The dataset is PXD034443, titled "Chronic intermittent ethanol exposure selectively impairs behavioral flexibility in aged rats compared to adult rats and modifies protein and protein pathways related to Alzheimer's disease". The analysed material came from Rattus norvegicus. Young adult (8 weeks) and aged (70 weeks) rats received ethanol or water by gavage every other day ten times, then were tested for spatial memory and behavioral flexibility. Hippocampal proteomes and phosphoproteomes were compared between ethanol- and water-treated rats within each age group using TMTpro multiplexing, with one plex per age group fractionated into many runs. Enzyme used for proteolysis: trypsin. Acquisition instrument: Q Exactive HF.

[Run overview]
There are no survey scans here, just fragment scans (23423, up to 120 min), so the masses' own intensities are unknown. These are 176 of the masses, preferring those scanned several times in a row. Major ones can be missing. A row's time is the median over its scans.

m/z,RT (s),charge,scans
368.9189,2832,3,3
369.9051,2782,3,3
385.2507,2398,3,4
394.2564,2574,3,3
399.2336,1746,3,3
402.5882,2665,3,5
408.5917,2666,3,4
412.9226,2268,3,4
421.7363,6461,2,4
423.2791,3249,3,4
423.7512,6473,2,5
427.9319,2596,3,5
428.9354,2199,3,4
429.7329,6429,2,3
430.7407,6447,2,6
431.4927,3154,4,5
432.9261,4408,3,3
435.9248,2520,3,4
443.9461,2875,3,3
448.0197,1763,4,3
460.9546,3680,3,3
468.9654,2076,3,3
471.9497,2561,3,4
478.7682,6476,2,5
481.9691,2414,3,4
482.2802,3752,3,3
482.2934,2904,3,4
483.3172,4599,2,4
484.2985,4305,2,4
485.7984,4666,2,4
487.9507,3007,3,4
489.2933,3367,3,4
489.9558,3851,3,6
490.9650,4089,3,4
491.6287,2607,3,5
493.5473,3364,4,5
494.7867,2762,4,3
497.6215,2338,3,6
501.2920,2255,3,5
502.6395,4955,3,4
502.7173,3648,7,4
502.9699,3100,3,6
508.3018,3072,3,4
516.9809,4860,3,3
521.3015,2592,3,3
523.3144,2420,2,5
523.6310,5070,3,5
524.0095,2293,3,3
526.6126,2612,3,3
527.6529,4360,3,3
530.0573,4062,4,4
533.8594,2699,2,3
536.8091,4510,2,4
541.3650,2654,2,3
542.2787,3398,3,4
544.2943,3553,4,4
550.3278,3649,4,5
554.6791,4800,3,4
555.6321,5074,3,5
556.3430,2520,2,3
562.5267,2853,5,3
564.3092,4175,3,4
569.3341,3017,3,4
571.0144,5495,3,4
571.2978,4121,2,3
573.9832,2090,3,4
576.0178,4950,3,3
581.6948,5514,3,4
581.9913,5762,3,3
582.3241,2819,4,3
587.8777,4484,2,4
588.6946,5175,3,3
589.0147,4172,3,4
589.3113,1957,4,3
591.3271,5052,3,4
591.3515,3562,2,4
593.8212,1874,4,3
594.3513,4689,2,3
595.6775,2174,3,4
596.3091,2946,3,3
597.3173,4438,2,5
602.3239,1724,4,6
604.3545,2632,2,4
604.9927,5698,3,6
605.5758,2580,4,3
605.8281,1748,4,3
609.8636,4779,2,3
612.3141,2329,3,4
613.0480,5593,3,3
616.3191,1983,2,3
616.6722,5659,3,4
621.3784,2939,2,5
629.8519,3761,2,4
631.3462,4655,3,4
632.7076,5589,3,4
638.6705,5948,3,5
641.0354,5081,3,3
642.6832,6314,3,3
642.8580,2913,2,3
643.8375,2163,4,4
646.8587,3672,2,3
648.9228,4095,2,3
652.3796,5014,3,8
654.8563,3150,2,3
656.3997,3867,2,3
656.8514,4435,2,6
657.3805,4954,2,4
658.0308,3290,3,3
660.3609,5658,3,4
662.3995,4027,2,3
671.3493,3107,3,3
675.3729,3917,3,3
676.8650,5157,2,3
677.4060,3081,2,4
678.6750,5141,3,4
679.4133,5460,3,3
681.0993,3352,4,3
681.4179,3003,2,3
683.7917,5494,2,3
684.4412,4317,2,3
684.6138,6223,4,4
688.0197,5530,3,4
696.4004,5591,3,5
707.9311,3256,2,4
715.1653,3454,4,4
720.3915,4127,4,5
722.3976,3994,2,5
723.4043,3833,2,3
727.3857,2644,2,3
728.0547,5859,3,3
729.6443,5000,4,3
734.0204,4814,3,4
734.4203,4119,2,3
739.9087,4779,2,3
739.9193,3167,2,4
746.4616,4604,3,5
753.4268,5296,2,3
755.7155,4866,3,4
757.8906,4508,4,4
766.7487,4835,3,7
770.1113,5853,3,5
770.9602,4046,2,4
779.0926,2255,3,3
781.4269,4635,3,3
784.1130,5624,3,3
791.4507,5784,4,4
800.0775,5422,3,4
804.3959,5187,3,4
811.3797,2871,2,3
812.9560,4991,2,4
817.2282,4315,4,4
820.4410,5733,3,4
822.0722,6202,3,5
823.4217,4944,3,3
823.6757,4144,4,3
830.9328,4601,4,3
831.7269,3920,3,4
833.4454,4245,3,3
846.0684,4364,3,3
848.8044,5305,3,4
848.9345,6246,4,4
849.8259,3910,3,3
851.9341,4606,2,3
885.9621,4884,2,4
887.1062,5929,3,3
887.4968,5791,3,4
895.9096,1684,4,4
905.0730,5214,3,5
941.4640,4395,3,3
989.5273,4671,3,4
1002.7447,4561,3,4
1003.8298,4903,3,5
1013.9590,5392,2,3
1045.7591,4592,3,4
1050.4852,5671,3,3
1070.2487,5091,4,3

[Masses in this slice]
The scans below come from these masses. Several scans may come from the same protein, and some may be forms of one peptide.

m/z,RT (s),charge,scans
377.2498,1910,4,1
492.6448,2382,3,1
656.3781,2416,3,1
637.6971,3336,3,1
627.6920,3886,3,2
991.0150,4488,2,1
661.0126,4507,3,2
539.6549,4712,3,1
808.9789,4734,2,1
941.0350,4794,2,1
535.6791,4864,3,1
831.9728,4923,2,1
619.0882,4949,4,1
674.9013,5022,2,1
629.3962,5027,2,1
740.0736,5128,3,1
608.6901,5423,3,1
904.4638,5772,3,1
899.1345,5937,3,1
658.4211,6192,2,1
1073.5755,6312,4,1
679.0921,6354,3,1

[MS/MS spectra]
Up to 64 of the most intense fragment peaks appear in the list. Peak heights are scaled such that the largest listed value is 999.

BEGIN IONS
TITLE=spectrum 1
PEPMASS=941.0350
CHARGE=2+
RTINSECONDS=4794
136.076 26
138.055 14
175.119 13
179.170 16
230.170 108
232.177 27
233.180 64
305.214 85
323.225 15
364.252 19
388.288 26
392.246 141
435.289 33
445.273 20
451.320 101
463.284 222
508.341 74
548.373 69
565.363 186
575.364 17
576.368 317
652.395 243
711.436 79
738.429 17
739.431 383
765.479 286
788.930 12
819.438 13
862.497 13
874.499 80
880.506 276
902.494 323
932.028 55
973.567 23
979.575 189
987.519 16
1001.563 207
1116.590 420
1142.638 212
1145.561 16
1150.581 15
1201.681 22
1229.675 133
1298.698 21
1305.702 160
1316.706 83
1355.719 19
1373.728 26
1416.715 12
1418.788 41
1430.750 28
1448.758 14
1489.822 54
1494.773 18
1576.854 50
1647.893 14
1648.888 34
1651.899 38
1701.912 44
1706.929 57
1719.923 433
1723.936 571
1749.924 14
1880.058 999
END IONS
Sequences that fit:
#1 (+304.21)-SALYYVDLSGGK(+304.21) [high]
Peak assignments:
ion	m/z
b7+	1116.59
b4+	739.43
b5+	902.49
b3+	576.37
y5+	765.48
y6+	880.51
y4+	652.40
b2+	463.28
y8+	1142.64
b6+	1001.56
y7+	979.58
y3+	565.36
y9+	1305.70
b1+	392.25
b8+	1229.68
y1+	451.32
cleaved tag	305.21
b9+	1316.71
a5+	874.50
a4+	711.44
y2+	508.34
a3+	548.37
precursor-H2O++	932.03
y11+	1489.82
y10+	1418.79
a2+	435.29
b11+	1430.75
b10+	1373.73
imm. Y	136.08
a6+	973.57
a8+	1201.68
b9-H2O+	1298.70
b2-H2O+	445.27
b10-H2O+	1355.72
a1+	364.25
y6-H2O+	862.50

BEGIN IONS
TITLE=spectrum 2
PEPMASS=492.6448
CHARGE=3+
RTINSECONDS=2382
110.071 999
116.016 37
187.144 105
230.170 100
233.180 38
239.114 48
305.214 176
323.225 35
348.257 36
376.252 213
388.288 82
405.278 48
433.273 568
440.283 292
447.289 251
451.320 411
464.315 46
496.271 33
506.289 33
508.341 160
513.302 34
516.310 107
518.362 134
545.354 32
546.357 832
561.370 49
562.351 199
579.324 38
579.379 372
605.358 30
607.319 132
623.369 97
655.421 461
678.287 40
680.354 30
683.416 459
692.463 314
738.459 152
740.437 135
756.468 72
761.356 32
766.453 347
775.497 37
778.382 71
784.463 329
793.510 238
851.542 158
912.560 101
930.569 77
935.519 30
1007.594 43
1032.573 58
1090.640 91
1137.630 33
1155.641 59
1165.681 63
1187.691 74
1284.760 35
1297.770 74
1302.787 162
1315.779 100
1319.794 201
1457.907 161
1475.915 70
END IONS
Sequences that fit:
#1 (+304.21)-QLHTLQK(+304.21) [high]
Peak assignments:
ion	m/z
imm. H	110.07
b2+	546.36
b1+	433.27
a3+	655.42
b3+	683.42
y1+	451.32
y2+	579.38
b4-H2O+	766.45
b4+	784.46
y3+	692.46
y4+	793.51
y2-NH3+	562.35
cleaved tag	305.21
precursor++	738.46
a2+	518.36
y5-H2O+	912.56
y5+	930.57
a4+	756.47
precursor+	1475.92
y2-H2O+	561.37
internal HT	239.11
a1+	405.28
b6-H2O+	1007.59
y4-H2O+	775.50
b6++	513.30

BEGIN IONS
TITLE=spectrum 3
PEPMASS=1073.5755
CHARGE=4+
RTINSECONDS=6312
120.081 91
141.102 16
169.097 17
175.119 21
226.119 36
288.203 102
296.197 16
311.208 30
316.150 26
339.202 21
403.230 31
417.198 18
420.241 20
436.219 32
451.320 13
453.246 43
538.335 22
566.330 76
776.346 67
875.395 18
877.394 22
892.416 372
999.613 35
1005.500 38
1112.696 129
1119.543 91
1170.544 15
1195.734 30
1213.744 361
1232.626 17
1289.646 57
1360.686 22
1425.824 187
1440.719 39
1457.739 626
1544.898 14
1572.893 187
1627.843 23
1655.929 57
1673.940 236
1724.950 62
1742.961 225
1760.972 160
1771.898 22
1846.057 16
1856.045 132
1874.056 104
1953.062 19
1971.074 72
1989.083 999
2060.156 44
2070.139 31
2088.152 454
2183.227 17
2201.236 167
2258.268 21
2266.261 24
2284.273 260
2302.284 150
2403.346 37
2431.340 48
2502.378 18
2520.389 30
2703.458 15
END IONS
Sequences that fit:
#1 (+304.21)-DK(+304.21)FLTPDFTSLDVLTFAGSGIPAGINIPNYDDLR [high]
Peak assignments:
ion	m/z
b12+	1989.08
y13+	1457.74
b13+	2088.15
y7+	892.42
b5+	1213.74
b15-H2O+	2284.27
b9+	1673.94
b10-H2O+	1742.96
b7+	1425.82
b8+	1572.89
b14+	2201.24
b10+	1760.97
b15+	2302.28
b11-H2O+	1856.05
b4+	1112.70
b11+	1874.06
y2+	288.20
imm. F	120.08
y9+	1119.54
internal PAGINI	566.33
b12-H2O+	1971.07
y11+	1289.65
b9-H2O+	1655.93
b16-H2O+	2431.34
a13+	2060.16
internal PAGIN	453.25
y13-NH3+	1440.72
y8+	1005.50
internal PAG	226.12
b3+	999.61
y3+	403.23
b13-H2O+	2070.14
b5-H2O+	1195.73
b17+	2520.39
internal SLD	316.15
y15+	1627.84
y12+	1360.69
y17+	1771.90
internal GIPA	339.20
y1+	175.12
b1+	420.24
y7-NH3+	875.40
b17-H2O+	2502.38
internal TSLD	417.20
y10+	1232.63
internal PA	169.10
b14-H2O+	2183.23
internal PA-CO	141.10
a11+	1846.06
b20-H2O+	2703.46
a8+	1544.90

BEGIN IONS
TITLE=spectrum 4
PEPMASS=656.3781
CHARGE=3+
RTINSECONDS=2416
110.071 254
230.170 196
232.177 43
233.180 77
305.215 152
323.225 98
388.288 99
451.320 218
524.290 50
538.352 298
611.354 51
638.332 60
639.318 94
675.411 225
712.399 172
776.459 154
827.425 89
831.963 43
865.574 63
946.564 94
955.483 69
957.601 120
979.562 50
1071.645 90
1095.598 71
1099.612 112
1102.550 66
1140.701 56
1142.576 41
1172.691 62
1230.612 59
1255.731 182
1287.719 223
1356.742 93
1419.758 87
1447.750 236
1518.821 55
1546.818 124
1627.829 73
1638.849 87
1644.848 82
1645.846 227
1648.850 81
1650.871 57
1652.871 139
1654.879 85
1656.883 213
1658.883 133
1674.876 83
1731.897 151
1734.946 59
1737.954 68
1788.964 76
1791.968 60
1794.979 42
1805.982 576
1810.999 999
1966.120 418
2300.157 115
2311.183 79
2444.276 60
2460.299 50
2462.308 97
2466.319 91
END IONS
Sequences that fit:
#1 (+304.21)-K(+304.21)QFQDTC(+57.02)K(+304.21) [fairly high]
Peak assignments:
ion	m/z
y1+	451.32
b5+	1255.73
y3+	712.40
cleaved tag	305.22
y4+	827.43
y5+	955.48
y6+	1102.55
b2+	865.57
y7+	1230.61
b4+	1140.70
y2+	611.35

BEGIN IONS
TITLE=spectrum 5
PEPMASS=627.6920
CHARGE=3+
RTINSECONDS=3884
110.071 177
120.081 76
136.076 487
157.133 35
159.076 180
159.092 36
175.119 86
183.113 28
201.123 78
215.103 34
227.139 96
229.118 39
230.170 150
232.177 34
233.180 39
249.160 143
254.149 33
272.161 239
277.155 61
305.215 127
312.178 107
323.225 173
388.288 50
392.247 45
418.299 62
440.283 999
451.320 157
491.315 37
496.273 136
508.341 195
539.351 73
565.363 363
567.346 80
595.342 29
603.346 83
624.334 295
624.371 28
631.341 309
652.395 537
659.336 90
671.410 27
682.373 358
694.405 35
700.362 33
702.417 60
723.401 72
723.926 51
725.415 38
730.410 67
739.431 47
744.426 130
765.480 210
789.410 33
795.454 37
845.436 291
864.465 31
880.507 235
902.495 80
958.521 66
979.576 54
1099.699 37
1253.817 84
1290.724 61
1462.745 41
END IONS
Same neutral mass as scan 1, in a different charge state, but 15 min earlier. The peaks in common include scan 1's b5+, y1+, y2+, y3+, y4+, y5+, y6+ and y7+.
Sequences that fit:
#1 (+304.21)-SALYYVDLSGGK(+304.21) [high]
Peak assignments:
ion	m/z
y4+	652.40
imm. Y	136.08
y3+	565.36
y6+	880.51
y5+	765.48
y2+	508.34
y1+	451.32
cleaved tag	305.22
b5+	902.50
y7+	979.58
b4+	739.43
b1+	392.25
y2-NH3+	491.32

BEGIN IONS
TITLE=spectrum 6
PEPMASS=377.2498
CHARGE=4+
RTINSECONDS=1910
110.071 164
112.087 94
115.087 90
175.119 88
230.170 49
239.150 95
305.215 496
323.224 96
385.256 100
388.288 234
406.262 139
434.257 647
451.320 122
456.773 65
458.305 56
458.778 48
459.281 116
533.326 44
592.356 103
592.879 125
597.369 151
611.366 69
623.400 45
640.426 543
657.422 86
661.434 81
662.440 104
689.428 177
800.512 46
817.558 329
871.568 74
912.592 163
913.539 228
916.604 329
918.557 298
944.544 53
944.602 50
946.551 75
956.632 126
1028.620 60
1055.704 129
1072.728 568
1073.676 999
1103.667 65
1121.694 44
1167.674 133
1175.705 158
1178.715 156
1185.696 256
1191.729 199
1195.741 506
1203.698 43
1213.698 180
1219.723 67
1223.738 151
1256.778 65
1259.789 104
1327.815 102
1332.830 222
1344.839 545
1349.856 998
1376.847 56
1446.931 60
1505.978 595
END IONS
Sequences that fit:
#1 (+304.21)-EVRPLRK(+304.21) [fairly high]
Peak assignments:
ion	m/z
b1+	434.26
precursor+	1505.98
y6+	1072.73
cleaved tag	305.22
y4+	817.56
b3+	689.43
a1+	406.26
y6-NH3+	1055.70
y5-NH3+	956.63
y1+	451.32
imm. R-NH3	112.09
a3+	661.43
b2+	533.33

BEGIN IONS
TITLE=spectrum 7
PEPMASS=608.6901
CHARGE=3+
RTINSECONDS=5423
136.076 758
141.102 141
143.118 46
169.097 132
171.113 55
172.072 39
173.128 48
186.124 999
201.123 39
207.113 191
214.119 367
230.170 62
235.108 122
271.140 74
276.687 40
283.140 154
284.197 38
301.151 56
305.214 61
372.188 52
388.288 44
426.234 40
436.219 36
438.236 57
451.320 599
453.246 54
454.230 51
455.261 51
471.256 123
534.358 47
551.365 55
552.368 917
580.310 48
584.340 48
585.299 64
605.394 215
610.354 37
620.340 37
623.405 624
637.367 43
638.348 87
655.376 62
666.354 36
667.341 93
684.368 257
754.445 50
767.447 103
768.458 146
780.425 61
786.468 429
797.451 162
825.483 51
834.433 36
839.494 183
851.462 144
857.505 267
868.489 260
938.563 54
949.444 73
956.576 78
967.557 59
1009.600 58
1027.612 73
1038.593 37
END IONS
Sequences that fit:
#1 NVSLGNVLAVAYATK(+304.21) [high]
Peak assignments:
ion	m/z
a2+	186.12
y2+	552.37
imm. Y	136.08
y3+	623.41
y1+	451.32
y4+	786.47
b2+	214.12
y5+	857.51
b9+	868.49
b7+	684.37
y3-H2O+	605.39
internal AY-CO	207.11
y5-H2O+	839.49
b8+	797.45
b3-H2O+	283.14
y4-H2O+	768.46
b9-NH3+	851.46
b5+	471.26
internal AY	235.11
b7-NH3+	667.34
y6+	956.58
internal GNV	271.14
y7+	1027.61
b6+	585.30
b8-NH3+	780.43
cleaved tag	305.21
b10+	967.56
y7-H2O+	1009.60
b3+	301.15
internal LG	171.11
y6-H2O+	938.56
b5-H2O+	453.25
internal SLGN	372.19
b5-NH3+	454.23
internal SL-CO	173.13
y2-H2O+	534.36
internal LG-CO	143.12
y2++	276.69
internal SL	201.12
internal GN	172.07
internal VLA	284.20
b11+	1038.59
b7-H2O+	666.35

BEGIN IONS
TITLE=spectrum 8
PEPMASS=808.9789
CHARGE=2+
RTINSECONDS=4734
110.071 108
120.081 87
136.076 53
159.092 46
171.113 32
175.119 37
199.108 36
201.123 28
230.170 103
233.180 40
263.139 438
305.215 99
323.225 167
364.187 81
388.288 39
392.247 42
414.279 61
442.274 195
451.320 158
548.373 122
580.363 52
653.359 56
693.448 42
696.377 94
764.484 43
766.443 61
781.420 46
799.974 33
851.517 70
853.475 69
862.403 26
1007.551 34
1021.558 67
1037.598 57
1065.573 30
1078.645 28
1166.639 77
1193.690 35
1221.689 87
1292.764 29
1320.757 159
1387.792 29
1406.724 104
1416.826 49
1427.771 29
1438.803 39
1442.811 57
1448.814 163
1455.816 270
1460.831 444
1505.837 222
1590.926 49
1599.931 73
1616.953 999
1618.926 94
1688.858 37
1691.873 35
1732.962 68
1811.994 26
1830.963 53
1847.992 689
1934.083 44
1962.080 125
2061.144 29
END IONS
Sequences that fit:
#1 (+304.21)-SFNLSALEK(+304.21) [fairly high]
Peak assignments:
ion	m/z
precursor+	1616.95
y1+	451.32
cleaved tag	305.22
imm. F	120.08
b8+	1166.64
y5+	851.52
b5+	853.48
b4+	766.44
b7+	1037.60
b3+	653.36
y2+	580.36
y4+	764.48
y3+	693.45
b1+	392.25
precursor-H2O++	799.97
y7+	1078.65

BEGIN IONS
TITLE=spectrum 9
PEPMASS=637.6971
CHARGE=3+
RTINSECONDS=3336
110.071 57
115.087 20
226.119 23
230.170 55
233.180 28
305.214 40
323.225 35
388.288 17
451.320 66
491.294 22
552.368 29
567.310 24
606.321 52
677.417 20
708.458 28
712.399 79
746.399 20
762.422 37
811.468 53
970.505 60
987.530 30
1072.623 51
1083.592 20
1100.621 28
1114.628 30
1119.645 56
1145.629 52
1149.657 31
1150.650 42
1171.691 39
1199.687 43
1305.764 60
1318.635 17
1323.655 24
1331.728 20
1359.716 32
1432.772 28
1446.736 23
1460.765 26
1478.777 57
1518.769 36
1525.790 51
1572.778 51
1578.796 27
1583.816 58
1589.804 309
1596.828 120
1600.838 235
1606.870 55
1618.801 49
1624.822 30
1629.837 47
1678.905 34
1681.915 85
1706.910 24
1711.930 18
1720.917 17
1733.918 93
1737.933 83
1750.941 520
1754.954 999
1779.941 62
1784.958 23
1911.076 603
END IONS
Sequences that fit:
#1 (+304.21)-WDRPQIVC(+57.02)TK(+304.21) [fairly high]
Peak assignments:
ion	m/z
precursor+	1911.08
y3+	712.40
y1+	451.32
y8+	1305.76
b5-NH3+	970.51
y4+	811.47
b2+	606.32
a6+	1072.62
b7+	1199.69
cleaved tag	305.21
a7+	1171.69
b3+	762.42
b8+	1359.72
y7+	1149.66
b5+	987.53
y2+	552.37
b6+	1100.62
a9+	1432.77
b9+	1460.77
b1+	491.29
b6-NH3+	1083.59
a8+	1331.73

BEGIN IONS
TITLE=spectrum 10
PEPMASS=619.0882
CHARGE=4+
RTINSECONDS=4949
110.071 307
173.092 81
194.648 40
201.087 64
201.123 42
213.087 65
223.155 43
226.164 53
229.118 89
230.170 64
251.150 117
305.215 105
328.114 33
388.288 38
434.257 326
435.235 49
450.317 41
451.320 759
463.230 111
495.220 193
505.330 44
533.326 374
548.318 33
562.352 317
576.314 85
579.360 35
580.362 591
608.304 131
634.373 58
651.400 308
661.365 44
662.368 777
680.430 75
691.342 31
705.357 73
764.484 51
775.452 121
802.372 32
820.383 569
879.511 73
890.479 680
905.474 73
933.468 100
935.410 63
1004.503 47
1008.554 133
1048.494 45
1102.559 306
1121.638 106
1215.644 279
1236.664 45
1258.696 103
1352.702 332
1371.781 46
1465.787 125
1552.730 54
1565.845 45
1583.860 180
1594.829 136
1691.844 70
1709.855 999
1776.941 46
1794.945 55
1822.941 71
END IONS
Sequences that fit:
#1 (+304.21)-EVELDPDIHLEDIAEK(+304.21) [high]
Peak assignments:
ion	m/z
b12+	1709.86
b3+	662.37
y1+	451.32
b5+	890.48
y2+	580.36
b2+	533.33
b9+	1352.70
b1+	434.26
y2-H2O+	562.35
y3+	651.40
imm. H	110.07
b7+	1102.56
b8+	1215.64
internal HLED	495.22
y11+	1583.86
b11+	1594.83
y6+	1008.55
b10+	1465.79
b4+	775.45
internal IH	251.15
internal PDIH	463.23
y7+	1121.64
cleaved tag	305.22
y8+	1258.70
internal VE	229.12
internal PDIHL	576.31
internal AE-CO	173.09
internal PDIHLE	705.36
y5+	879.51
b13+	1822.94
b12-H2O+	1691.84
internal DP	213.09
internal AE	201.09
a3+	634.37
y13-NH3+	1794.95
y1++	226.16
y4+	764.48
y9+	1371.78
y11-H2O+	1565.85
a2+	505.33
internal IH-CO	223.16
internal VE-CO	201.12
internal DPD	328.11

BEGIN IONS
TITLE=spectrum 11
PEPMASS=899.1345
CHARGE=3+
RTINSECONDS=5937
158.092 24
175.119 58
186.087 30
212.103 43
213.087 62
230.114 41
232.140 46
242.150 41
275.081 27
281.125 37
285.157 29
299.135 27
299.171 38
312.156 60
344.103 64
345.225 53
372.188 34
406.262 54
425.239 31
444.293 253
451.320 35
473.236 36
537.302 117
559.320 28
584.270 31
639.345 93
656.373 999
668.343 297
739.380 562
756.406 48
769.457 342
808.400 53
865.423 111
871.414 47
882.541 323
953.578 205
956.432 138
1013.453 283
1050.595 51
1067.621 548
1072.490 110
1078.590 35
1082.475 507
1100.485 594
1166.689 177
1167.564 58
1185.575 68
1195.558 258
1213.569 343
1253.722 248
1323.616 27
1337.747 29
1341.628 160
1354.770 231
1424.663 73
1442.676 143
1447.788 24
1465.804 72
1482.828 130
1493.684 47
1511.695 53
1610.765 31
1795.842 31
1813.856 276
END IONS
Sequences that fit:
#1 (+304.21)-TMMAC(+57.02)GGSIQTSVNALIPDVLGR [high]
Peak assignments:
ion	m/z
y6+	656.37
b8+	1100.49
b4+	739.38
y10+	1067.62
b8-H2O+	1082.48
b9+	1213.57
y7+	769.46
y8+	882.54
b3+	668.34
b7+	1013.45
b15+	1813.86
b9-H2O+	1195.56
y4+	444.29
y12+	1253.72
y13+	1354.77
y9+	953.58
y11+	1166.69
b10+	1341.63
b11+	1442.68
b6+	956.43
y14+	1482.83
b2+	537.30
a8+	1072.49
y6-NH3+	639.35
b11-H2O+	1424.66
y14-NH3+	1465.80
a9+	1185.58
internal PD	213.09
internal PDV	312.16
y1+	175.12
b1+	406.26
y3+	345.23
b12-H2O+	1511.70
y10-NH3+	1050.60
y2+	232.14
internal QT-H2O	212.10
internal IQ	242.15
internal QT	230.11
internal NAL	299.17
internal SVNA	372.19
b13-H2O+	1610.77
internal IPDV	425.24
b15-H2O+	1795.84
internal NA	186.09
internal VNA	285.16
y13-NH3+	1337.75
y5+	559.32
b10-H2O+	1323.62
internal C(+57.02)GG	275.08
y1-NH3+	158.09

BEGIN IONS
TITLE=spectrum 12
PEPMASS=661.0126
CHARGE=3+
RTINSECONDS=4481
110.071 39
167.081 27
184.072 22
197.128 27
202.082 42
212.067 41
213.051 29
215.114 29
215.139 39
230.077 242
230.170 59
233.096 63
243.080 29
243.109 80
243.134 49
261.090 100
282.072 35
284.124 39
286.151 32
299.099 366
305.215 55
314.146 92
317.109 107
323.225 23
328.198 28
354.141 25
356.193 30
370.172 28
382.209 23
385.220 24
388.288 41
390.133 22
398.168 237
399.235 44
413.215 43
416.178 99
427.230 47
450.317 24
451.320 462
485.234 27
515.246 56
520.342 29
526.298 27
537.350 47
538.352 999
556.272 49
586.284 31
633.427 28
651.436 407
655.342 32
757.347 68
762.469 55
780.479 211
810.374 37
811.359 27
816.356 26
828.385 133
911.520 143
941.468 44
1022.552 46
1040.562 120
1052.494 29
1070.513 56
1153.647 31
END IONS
Sequences that fit:
#1 NDSVVAGGGAIEMELSK(+304.21) [high]
Peak assignments:
ion	m/z
y2+	538.35
y1+	451.32
y3+	651.44
b3-H2O+	299.10
b2+	230.08
b4-H2O+	398.17
y4+	780.48
y5+	911.52
b10+	828.39
y6+	1040.56
b3+	317.11
internal EM	261.09
b4+	416.18
internal AGGG	243.11
b9+	757.35
internal EM-CO	233.10
b5+	515.25
b12+	1070.51
cleaved tag	305.22
y4-H2O+	762.47
internal IE	243.13
y6-H2O+	1022.55
b11+	941.47
a2+	202.08
b2-H2O+	212.07
internal IE-CO	215.14
b10-H2O+	810.37
precursor-NH3+++	655.34
b6+	586.28
y7+	1153.65
internal EM-H2O	243.08
b2-NH3+	213.05
b12-H2O+	1052.49
y2-H2O+	520.34
y3-H2O+	633.43
b10-NH3+	811.36
internal EME	390.13

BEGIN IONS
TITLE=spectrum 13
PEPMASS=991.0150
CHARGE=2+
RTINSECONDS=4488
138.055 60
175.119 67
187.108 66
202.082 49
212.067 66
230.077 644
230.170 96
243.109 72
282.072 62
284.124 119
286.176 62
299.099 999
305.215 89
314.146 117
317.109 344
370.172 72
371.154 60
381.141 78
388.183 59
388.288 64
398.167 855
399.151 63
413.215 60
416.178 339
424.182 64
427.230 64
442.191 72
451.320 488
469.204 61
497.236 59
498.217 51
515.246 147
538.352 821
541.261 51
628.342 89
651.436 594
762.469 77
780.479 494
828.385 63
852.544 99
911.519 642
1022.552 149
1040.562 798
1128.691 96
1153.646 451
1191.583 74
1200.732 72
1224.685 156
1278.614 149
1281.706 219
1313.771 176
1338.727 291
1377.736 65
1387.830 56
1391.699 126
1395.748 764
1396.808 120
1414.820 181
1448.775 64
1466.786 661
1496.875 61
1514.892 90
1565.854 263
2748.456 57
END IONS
The same neutral mass as scan 12, at another charge and at about the same time. The peaks in common include that scan's b10+, y1+, y2+, y3+, y4+, y5+, y6+ and y7+.
Sequences that fit:
#1 NDSVVAGGGAIEMELSK(+304.21) [high]
Peak assignments:
ion	m/z
b3-H2O+	299.10
b4-H2O+	398.17
y2+	538.35
y6+	1040.56
y11+	1395.75
y12+	1466.79
b2+	230.08
y5+	911.52
y3+	651.44
y4+	780.48
y1+	451.32
y7+	1153.65
b3+	317.11
b4+	416.18
y10+	1338.73
y13+	1565.85
y9+	1281.71
y8+	1224.69
y6-H2O+	1022.55
b5+	515.25
cleaved tag	305.22
y4-H2O+	762.47
internal AGGG	243.11
internal SV	187.11
b2-H2O+	212.07
y11-H2O+	1377.74
y12-H2O+	1448.78
b10+	828.39
b4-NH3+	399.15
internal SVV	286.18
b5-H2O+	497.24
a4+	388.18
b5-NH3+	498.22
a2+	202.08

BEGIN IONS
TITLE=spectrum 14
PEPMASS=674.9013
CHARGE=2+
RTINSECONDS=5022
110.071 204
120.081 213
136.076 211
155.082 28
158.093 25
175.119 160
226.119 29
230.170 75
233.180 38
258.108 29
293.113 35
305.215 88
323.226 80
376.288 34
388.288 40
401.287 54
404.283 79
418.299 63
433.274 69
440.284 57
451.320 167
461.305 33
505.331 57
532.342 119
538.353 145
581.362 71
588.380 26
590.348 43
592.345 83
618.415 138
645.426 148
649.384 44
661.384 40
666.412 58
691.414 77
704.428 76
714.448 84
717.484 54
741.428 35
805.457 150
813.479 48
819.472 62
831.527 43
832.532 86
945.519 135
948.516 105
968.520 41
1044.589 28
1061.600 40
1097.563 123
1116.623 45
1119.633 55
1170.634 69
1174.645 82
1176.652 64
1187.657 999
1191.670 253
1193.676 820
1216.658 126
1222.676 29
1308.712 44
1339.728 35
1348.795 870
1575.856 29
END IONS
Sequences that fit:
#1 (+304.21)-VGMVQELLR [fairly high]
Peak assignments:
ion	m/z
precursor+	1348.80
y1+	175.12
y8+	945.52
b6+	948.52
cleaved tag	305.22
b3+	592.35
b1+	404.28
b4+	691.41
b5+	819.47
y3+	401.29
b7+	1061.60
a1+	376.29
b2+	461.31
y1-NH3+	158.09

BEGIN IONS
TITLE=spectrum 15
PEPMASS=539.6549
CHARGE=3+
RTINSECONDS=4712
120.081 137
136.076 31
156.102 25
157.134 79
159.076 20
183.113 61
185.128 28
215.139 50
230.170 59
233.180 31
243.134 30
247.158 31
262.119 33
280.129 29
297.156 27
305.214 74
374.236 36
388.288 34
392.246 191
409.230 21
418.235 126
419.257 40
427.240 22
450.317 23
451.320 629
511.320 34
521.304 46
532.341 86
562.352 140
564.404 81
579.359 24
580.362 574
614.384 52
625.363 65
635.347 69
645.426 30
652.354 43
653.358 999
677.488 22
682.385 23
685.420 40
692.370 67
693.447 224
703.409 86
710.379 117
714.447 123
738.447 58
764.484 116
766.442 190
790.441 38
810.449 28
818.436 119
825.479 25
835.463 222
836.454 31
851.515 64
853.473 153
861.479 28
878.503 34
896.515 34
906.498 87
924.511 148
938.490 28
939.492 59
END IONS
Same neutral mass as scan 8, at another charge and at about the same time. Recurring here: that scan's b3+, b4+, b5+, y1+, y2+, y3+, y4+ and y5+.
Sequences that fit:
#1 (+304.21)-SFNLSALEK(+304.21) [high]
Peak assignments:
ion	m/z
b3+	653.36
y1+	451.32
y2+	580.36
y3+	693.45
b5-H2O+	835.46
b1+	392.25
b4+	766.44
b5+	853.47
b6+	924.51
y2-H2O+	562.35
imm. F	120.08
y4+	764.48
b6-H2O+	906.50
internal AL-CO	157.13
cleaved tag	305.21
b3-H2O+	635.35
a3+	625.36
y5+	851.52
a4+	738.45
internal LE-CO	215.14
b2-H2O+	521.30
y4-NH3++	374.24
a2+	511.32
a6+	896.52
internal FN	262.12
b5-NH3+	836.45
internal LE	243.13
internal AL	185.13
a5+	825.48
internal SA	159.08

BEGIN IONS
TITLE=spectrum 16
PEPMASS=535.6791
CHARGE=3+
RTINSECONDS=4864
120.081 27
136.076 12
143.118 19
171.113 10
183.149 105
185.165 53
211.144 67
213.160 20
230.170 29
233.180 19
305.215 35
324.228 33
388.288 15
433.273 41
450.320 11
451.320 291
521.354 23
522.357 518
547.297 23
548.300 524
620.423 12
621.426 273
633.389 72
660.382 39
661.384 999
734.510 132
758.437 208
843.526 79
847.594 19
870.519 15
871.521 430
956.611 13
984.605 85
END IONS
Sequences that fit:
#1 (+304.21)-QDLPILVAK(+304.21) [high]
Peak assignments:
ion	m/z
b3+	661.38
b2+	548.30
y2+	522.36
b5+	871.52
y1+	451.32
y3+	621.43
b4+	758.44
y4+	734.51
internal LP-CO	183.15
b6+	984.61
a5+	843.53
a3+	633.39
internal LP	211.14
internal LV-CO	185.17
b1+	433.27
cleaved tag	305.22
internal LPI	324.23
internal LV	213.16
y5+	847.59
internal VA-CO	143.12
a6+	956.61
internal VA	171.11

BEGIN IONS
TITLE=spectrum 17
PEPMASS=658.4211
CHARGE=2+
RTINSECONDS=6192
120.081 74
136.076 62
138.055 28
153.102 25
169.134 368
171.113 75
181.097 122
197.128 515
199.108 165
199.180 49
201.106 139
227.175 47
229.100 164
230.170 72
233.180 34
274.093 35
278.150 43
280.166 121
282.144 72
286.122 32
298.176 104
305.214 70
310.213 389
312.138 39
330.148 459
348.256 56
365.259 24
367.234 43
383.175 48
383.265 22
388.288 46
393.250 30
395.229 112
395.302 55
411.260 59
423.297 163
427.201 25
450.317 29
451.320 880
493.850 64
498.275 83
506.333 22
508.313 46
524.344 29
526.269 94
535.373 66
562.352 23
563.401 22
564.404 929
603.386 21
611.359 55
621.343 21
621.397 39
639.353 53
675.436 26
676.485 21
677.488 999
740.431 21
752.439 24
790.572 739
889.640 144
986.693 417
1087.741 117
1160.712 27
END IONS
Sequences that fit:
#1 MPTPVILLK(+304.21) [high]
Peak assignments:
ion	m/z
y3+	677.49
y2+	564.40
y1+	451.32
y4+	790.57
internal PV	197.13
b3+	330.15
y6+	986.69
internal PVI	310.21
internal PV-CO	169.13
internal PT	199.11
b2+	229.10
internal PVIL	423.30
y5+	889.64
a2+	201.11
internal PT-H2O	181.10
internal TPV-H2O	280.17
y7+	1087.74
internal PTPV	395.23
internal TPV	298.18
b5+	526.27
a5+	498.28
internal PT-CO	171.11
cleaved tag	305.21
y7-H2O++	535.37
y6++	493.85
internal TPVI	411.26
a6+	611.36
b6+	639.35
internal IL-CO	199.18
internal IL	227.18
internal PTPVI	508.31
internal PTPVIL	621.40
b3-H2O+	312.14
b4+	427.20
b7+	752.44
b6-H2O+	621.34

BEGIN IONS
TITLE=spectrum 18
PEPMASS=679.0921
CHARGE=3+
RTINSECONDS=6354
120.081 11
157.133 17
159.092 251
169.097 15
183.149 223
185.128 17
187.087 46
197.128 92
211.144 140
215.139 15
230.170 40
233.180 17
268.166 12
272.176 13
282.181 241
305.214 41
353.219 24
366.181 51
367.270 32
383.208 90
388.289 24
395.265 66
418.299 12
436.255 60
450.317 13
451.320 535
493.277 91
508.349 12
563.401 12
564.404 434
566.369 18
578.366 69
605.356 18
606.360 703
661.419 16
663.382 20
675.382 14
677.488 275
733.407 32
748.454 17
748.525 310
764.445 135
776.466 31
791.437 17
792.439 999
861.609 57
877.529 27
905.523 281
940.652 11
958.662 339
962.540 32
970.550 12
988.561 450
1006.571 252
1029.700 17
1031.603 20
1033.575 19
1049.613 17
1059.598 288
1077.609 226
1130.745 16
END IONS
Sequences that fit:
#1 (+304.21)-MGLWITAPIALLK(+304.21) [high]
Peak assignments:
ion	m/z
b4+	792.44
b3+	606.36
y1+	451.32
b6-H2O+	988.56
y2+	564.40
y6+	958.66
y4+	748.53
b7-H2O+	1059.60
b5+	905.52
y3+	677.49
b6+	1006.57
imm. W	159.09
internal API	282.18
b7+	1077.61
internal PI-CO	183.15
internal PI	211.14
a4+	764.45
internal IT-H2O	197.13
b2+	493.28
a3+	578.37
internal PIAL	395.27
b1+	436.26
y5+	861.61
cleaved tag	305.21
a5+	877.53
internal APIA	353.22
a7+	1049.61
internal IA	185.13
y7+	1029.70
internal IA-CO	157.13
y8+	1130.75
internal AP	169.10
internal IT	215.14
internal PIALL	508.35

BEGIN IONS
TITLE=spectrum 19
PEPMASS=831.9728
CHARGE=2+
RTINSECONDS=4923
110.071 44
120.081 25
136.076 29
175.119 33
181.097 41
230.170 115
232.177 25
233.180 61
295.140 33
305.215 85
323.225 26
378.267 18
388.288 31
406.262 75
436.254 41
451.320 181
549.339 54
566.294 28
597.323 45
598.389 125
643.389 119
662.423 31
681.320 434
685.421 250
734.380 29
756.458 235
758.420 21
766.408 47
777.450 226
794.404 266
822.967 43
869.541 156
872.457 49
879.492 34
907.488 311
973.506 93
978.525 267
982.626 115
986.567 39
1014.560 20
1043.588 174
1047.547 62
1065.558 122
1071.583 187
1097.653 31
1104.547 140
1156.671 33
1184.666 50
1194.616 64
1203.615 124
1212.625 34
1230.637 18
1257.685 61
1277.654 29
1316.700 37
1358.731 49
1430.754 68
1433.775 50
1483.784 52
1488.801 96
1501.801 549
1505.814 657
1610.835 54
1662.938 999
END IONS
Sequences that fit:
#1 (+304.21)-TC(+57.02)DILASFK(+304.21) [high]
Peak assignments:
ion	m/z
precursor+	1662.94
b3+	681.32
b5+	907.49
b6+	978.53
b4+	794.40
y3+	685.42
y4+	756.46
y1+	451.32
y5+	869.54
y2+	598.39
b7+	1065.56
y6+	982.63
cleaved tag	305.22
b1+	406.26
b8-H2O+	1194.62
b7-H2O+	1047.55
y8+	1257.69
a4+	766.41
precursor-H2O++	822.97
b8+	1212.63
a5+	879.49
y7+	1097.65
b2+	566.29
imm. F	120.08
a1+	378.27

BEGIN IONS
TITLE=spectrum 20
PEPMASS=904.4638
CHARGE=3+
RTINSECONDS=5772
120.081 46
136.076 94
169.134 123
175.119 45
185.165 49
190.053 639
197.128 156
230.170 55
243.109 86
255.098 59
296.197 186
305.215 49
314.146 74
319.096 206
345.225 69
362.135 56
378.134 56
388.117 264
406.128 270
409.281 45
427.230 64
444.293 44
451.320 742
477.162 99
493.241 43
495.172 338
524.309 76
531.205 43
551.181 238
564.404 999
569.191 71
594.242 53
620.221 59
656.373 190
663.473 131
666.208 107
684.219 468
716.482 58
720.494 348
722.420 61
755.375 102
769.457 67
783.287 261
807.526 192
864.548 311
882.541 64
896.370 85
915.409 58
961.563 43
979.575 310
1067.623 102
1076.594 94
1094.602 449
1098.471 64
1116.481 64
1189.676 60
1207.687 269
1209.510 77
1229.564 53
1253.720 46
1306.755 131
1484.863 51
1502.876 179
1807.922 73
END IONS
Sequences that fit:
#1 (+304.21)-TM(+15.99)MAC(+57.02)GGSIQTSVNALIPDVLGR [low]
#2 (+304.21)-TMM(+15.99)AC(+57.02)GGSIQTSVNALIPDVLGR [low]
Peak assignments for the leading candidate:
ion	m/z
y6+	656.37
y10+	1067.62
b4+	755.38
y3+	345.23
y7+	769.46
b8-H2O+	1098.47
b8+	1116.48
y8+	882.54
b5+	915.41
b9+	1229.56
cleaved tag	305.22
y12+	1253.72
y1+	175.12
y4+	444.29

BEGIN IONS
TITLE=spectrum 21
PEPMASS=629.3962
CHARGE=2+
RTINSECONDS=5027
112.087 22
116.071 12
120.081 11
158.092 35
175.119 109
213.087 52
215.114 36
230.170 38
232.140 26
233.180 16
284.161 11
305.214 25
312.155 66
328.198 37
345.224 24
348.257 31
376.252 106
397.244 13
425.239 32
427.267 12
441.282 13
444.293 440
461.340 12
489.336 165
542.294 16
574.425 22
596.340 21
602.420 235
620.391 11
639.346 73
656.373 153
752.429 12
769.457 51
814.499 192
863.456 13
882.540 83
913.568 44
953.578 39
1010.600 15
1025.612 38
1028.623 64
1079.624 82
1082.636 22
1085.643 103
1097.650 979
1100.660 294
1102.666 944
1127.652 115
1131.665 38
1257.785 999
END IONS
Against scan 11, the neutral mass is about 1437.60 Da lighter. Shared peaks include scan 11's y1+, y2+, y3+, y4+, y6+, y7+ and y8+. Shifted by that mass: scan 11's b15+ to 376.25 (b1+ here).
Sequences that fit:
#1 (+304.21)-ALIPDVLGR [high]
Peak assignments:
ion	m/z
precursor+	1257.79
y4+	444.29
b3+	602.42
b5+	814.50
b2+	489.34
y6+	656.37
y1+	175.12
b1+	376.25
y8+	882.54
y6-NH3+	639.35
internal PDV	312.16
y7+	769.46
b6+	913.57
y3-NH3+	328.20
y2-NH3+	215.11
y1-NH3+	158.09
internal IPDV	425.24
a1+	348.26
y2+	232.14
cleaved tag	305.21
y3+	345.22
imm. R-NH3	112.09
a3+	574.43
y5-NH3+	542.29
y7-NH3+	752.43
a2+	461.34
y4-NH3+	427.27
precursor-H2O++	620.39

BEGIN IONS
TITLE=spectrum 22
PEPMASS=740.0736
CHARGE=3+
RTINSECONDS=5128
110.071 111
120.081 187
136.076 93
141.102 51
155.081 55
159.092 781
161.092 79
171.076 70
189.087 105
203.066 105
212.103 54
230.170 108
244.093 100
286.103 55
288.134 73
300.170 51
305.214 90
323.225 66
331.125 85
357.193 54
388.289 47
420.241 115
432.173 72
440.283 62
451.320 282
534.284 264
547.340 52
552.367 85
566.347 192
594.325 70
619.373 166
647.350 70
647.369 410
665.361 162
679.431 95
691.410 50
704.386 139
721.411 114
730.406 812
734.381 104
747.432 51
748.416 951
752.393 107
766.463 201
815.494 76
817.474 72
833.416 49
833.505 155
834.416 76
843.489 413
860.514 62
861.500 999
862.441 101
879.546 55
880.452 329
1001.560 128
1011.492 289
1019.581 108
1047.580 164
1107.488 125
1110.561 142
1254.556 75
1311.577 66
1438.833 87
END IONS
Sequences that fit:
#1 (+304.21)-GMTASQMVQTLSLDK(+304.21) [high]
Peak assignments:
ion	m/z
b6+	880.45
b7+	1011.49
y1+	451.32
y4+	766.46
y2+	566.35
b4+	665.36
b8+	1110.56
b5+	752.39
b5-H2O+	734.38
b6-H2O+	862.44
y3+	679.43
cleaved tag	305.21
b3+	594.33
b4-H2O+	647.35
y5+	879.55

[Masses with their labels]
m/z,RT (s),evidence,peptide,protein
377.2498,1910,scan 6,(+304.21)-EVRPLRK(+304.21),Katnal1
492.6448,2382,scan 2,(+304.21)-QLHTLQK(+304.21),Taok3
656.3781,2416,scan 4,(+304.21)-K(+304.21)QFQDTC(+57.02)K(+304.21),Taok3 (or a close relative)
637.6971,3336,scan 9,(+304.21)-WDRPQIVC(+57.02)TK(+304.21),Ncan
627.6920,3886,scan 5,(+304.21)-SALYYVDLSGGK(+304.21),Apeh
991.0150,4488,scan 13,NDSVVAGGGAIEMELSK(+304.21),Cct7
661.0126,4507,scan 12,NDSVVAGGGAIEMELSK(+304.21),Cct7
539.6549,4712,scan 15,(+304.21)-SFNLSALEK(+304.21),Apeh
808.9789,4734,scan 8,(+304.21)-SFNLSALEK(+304.21),Apeh
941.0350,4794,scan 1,(+304.21)-SALYYVDLSGGK(+304.21),Apeh
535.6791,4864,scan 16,(+304.21)-QDLPILVAK(+304.21),Ncan
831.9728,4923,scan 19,(+304.21)-TC(+57.02)DILASFK(+304.21),Serpinb6a
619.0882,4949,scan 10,(+304.21)-EVELDPDIHLEDIAEK(+304.21),Katnal1
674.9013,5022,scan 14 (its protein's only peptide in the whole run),(+304.21)-VGMVQELLR,Lrrc75a (rests on one peptide)
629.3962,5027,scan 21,(+304.21)-ALIPDVLGR,Cct7
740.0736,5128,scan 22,(+304.21)-GMTASQMVQTLSLDK(+304.21),Serpinb6a
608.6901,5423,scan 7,NVSLGNVLAVAYATK(+304.21),Dpp3
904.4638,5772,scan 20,(+304.21)-TM(+15.99)MAC(+57.02)GGSIQTSVNALIPDVLGR (site uncertain),Cct7
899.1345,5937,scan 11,(+304.21)-TMMAC(+57.02)GGSIQTSVNALIPDVLGR,Cct7
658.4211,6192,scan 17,MPTPVILLK(+304.21),Cct7
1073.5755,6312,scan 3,(+304.21)-DK(+304.21)FLTPDFTSLDVLTFAGSGIPAGINIPNYDDLR,Dpp3
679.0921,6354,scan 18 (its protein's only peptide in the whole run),(+304.21)-MGLWITAPIALLK(+304.21),Cdipt (rests on one peptide)

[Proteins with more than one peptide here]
- Scans 1, 5, 8 and 15: 2 peptides of Acylamino-acid-releasing enzyme (Apeh, P13676). These scans cover residues 132-140 and 280-291 of its 732 residues.
- Scans 2 and 4: 2 peptides of Serine/threonine-protein kinase TAO3 (Taok3, Q53UA7). These scans cover residues 663-669 and 721-728 of its 898 residues. 1 of the peptides could also come from a close relative.
- Scans 3 and 7: 2 peptides of Dipeptidyl peptidase 3 (Dpp3, O55096). These scans cover residues 366-399 and 406-420 of its 738 residues.
- Scans 6 and 10: 2 peptides of Katanin p60 ATPase-containing subunit A-like 1 (Katnal1, Q5XIK7). These scans cover residues 119-125 and 394-409 of its 488 residues.
- Scans 9 and 16: 2 peptides of Neurocan core protein (Ncan, P55067). These scans cover residues 88-96 and 1205-1214 of its 1257 residues.
- Scans 11, 12, 13, 17, 20 and 21: 4 peptides of T-complex protein 1 subunit eta (Cct7, A0A8I6AR12). These scans cover residues 2-10, 322-344 and 402-418 of its 544 residues.
- Scans 19 and 22: 2 peptides of Serpin B6 (Serpinb6a, A0ABK0LM84). These scans cover residues 111-125 and 165-173 of its 443 residues.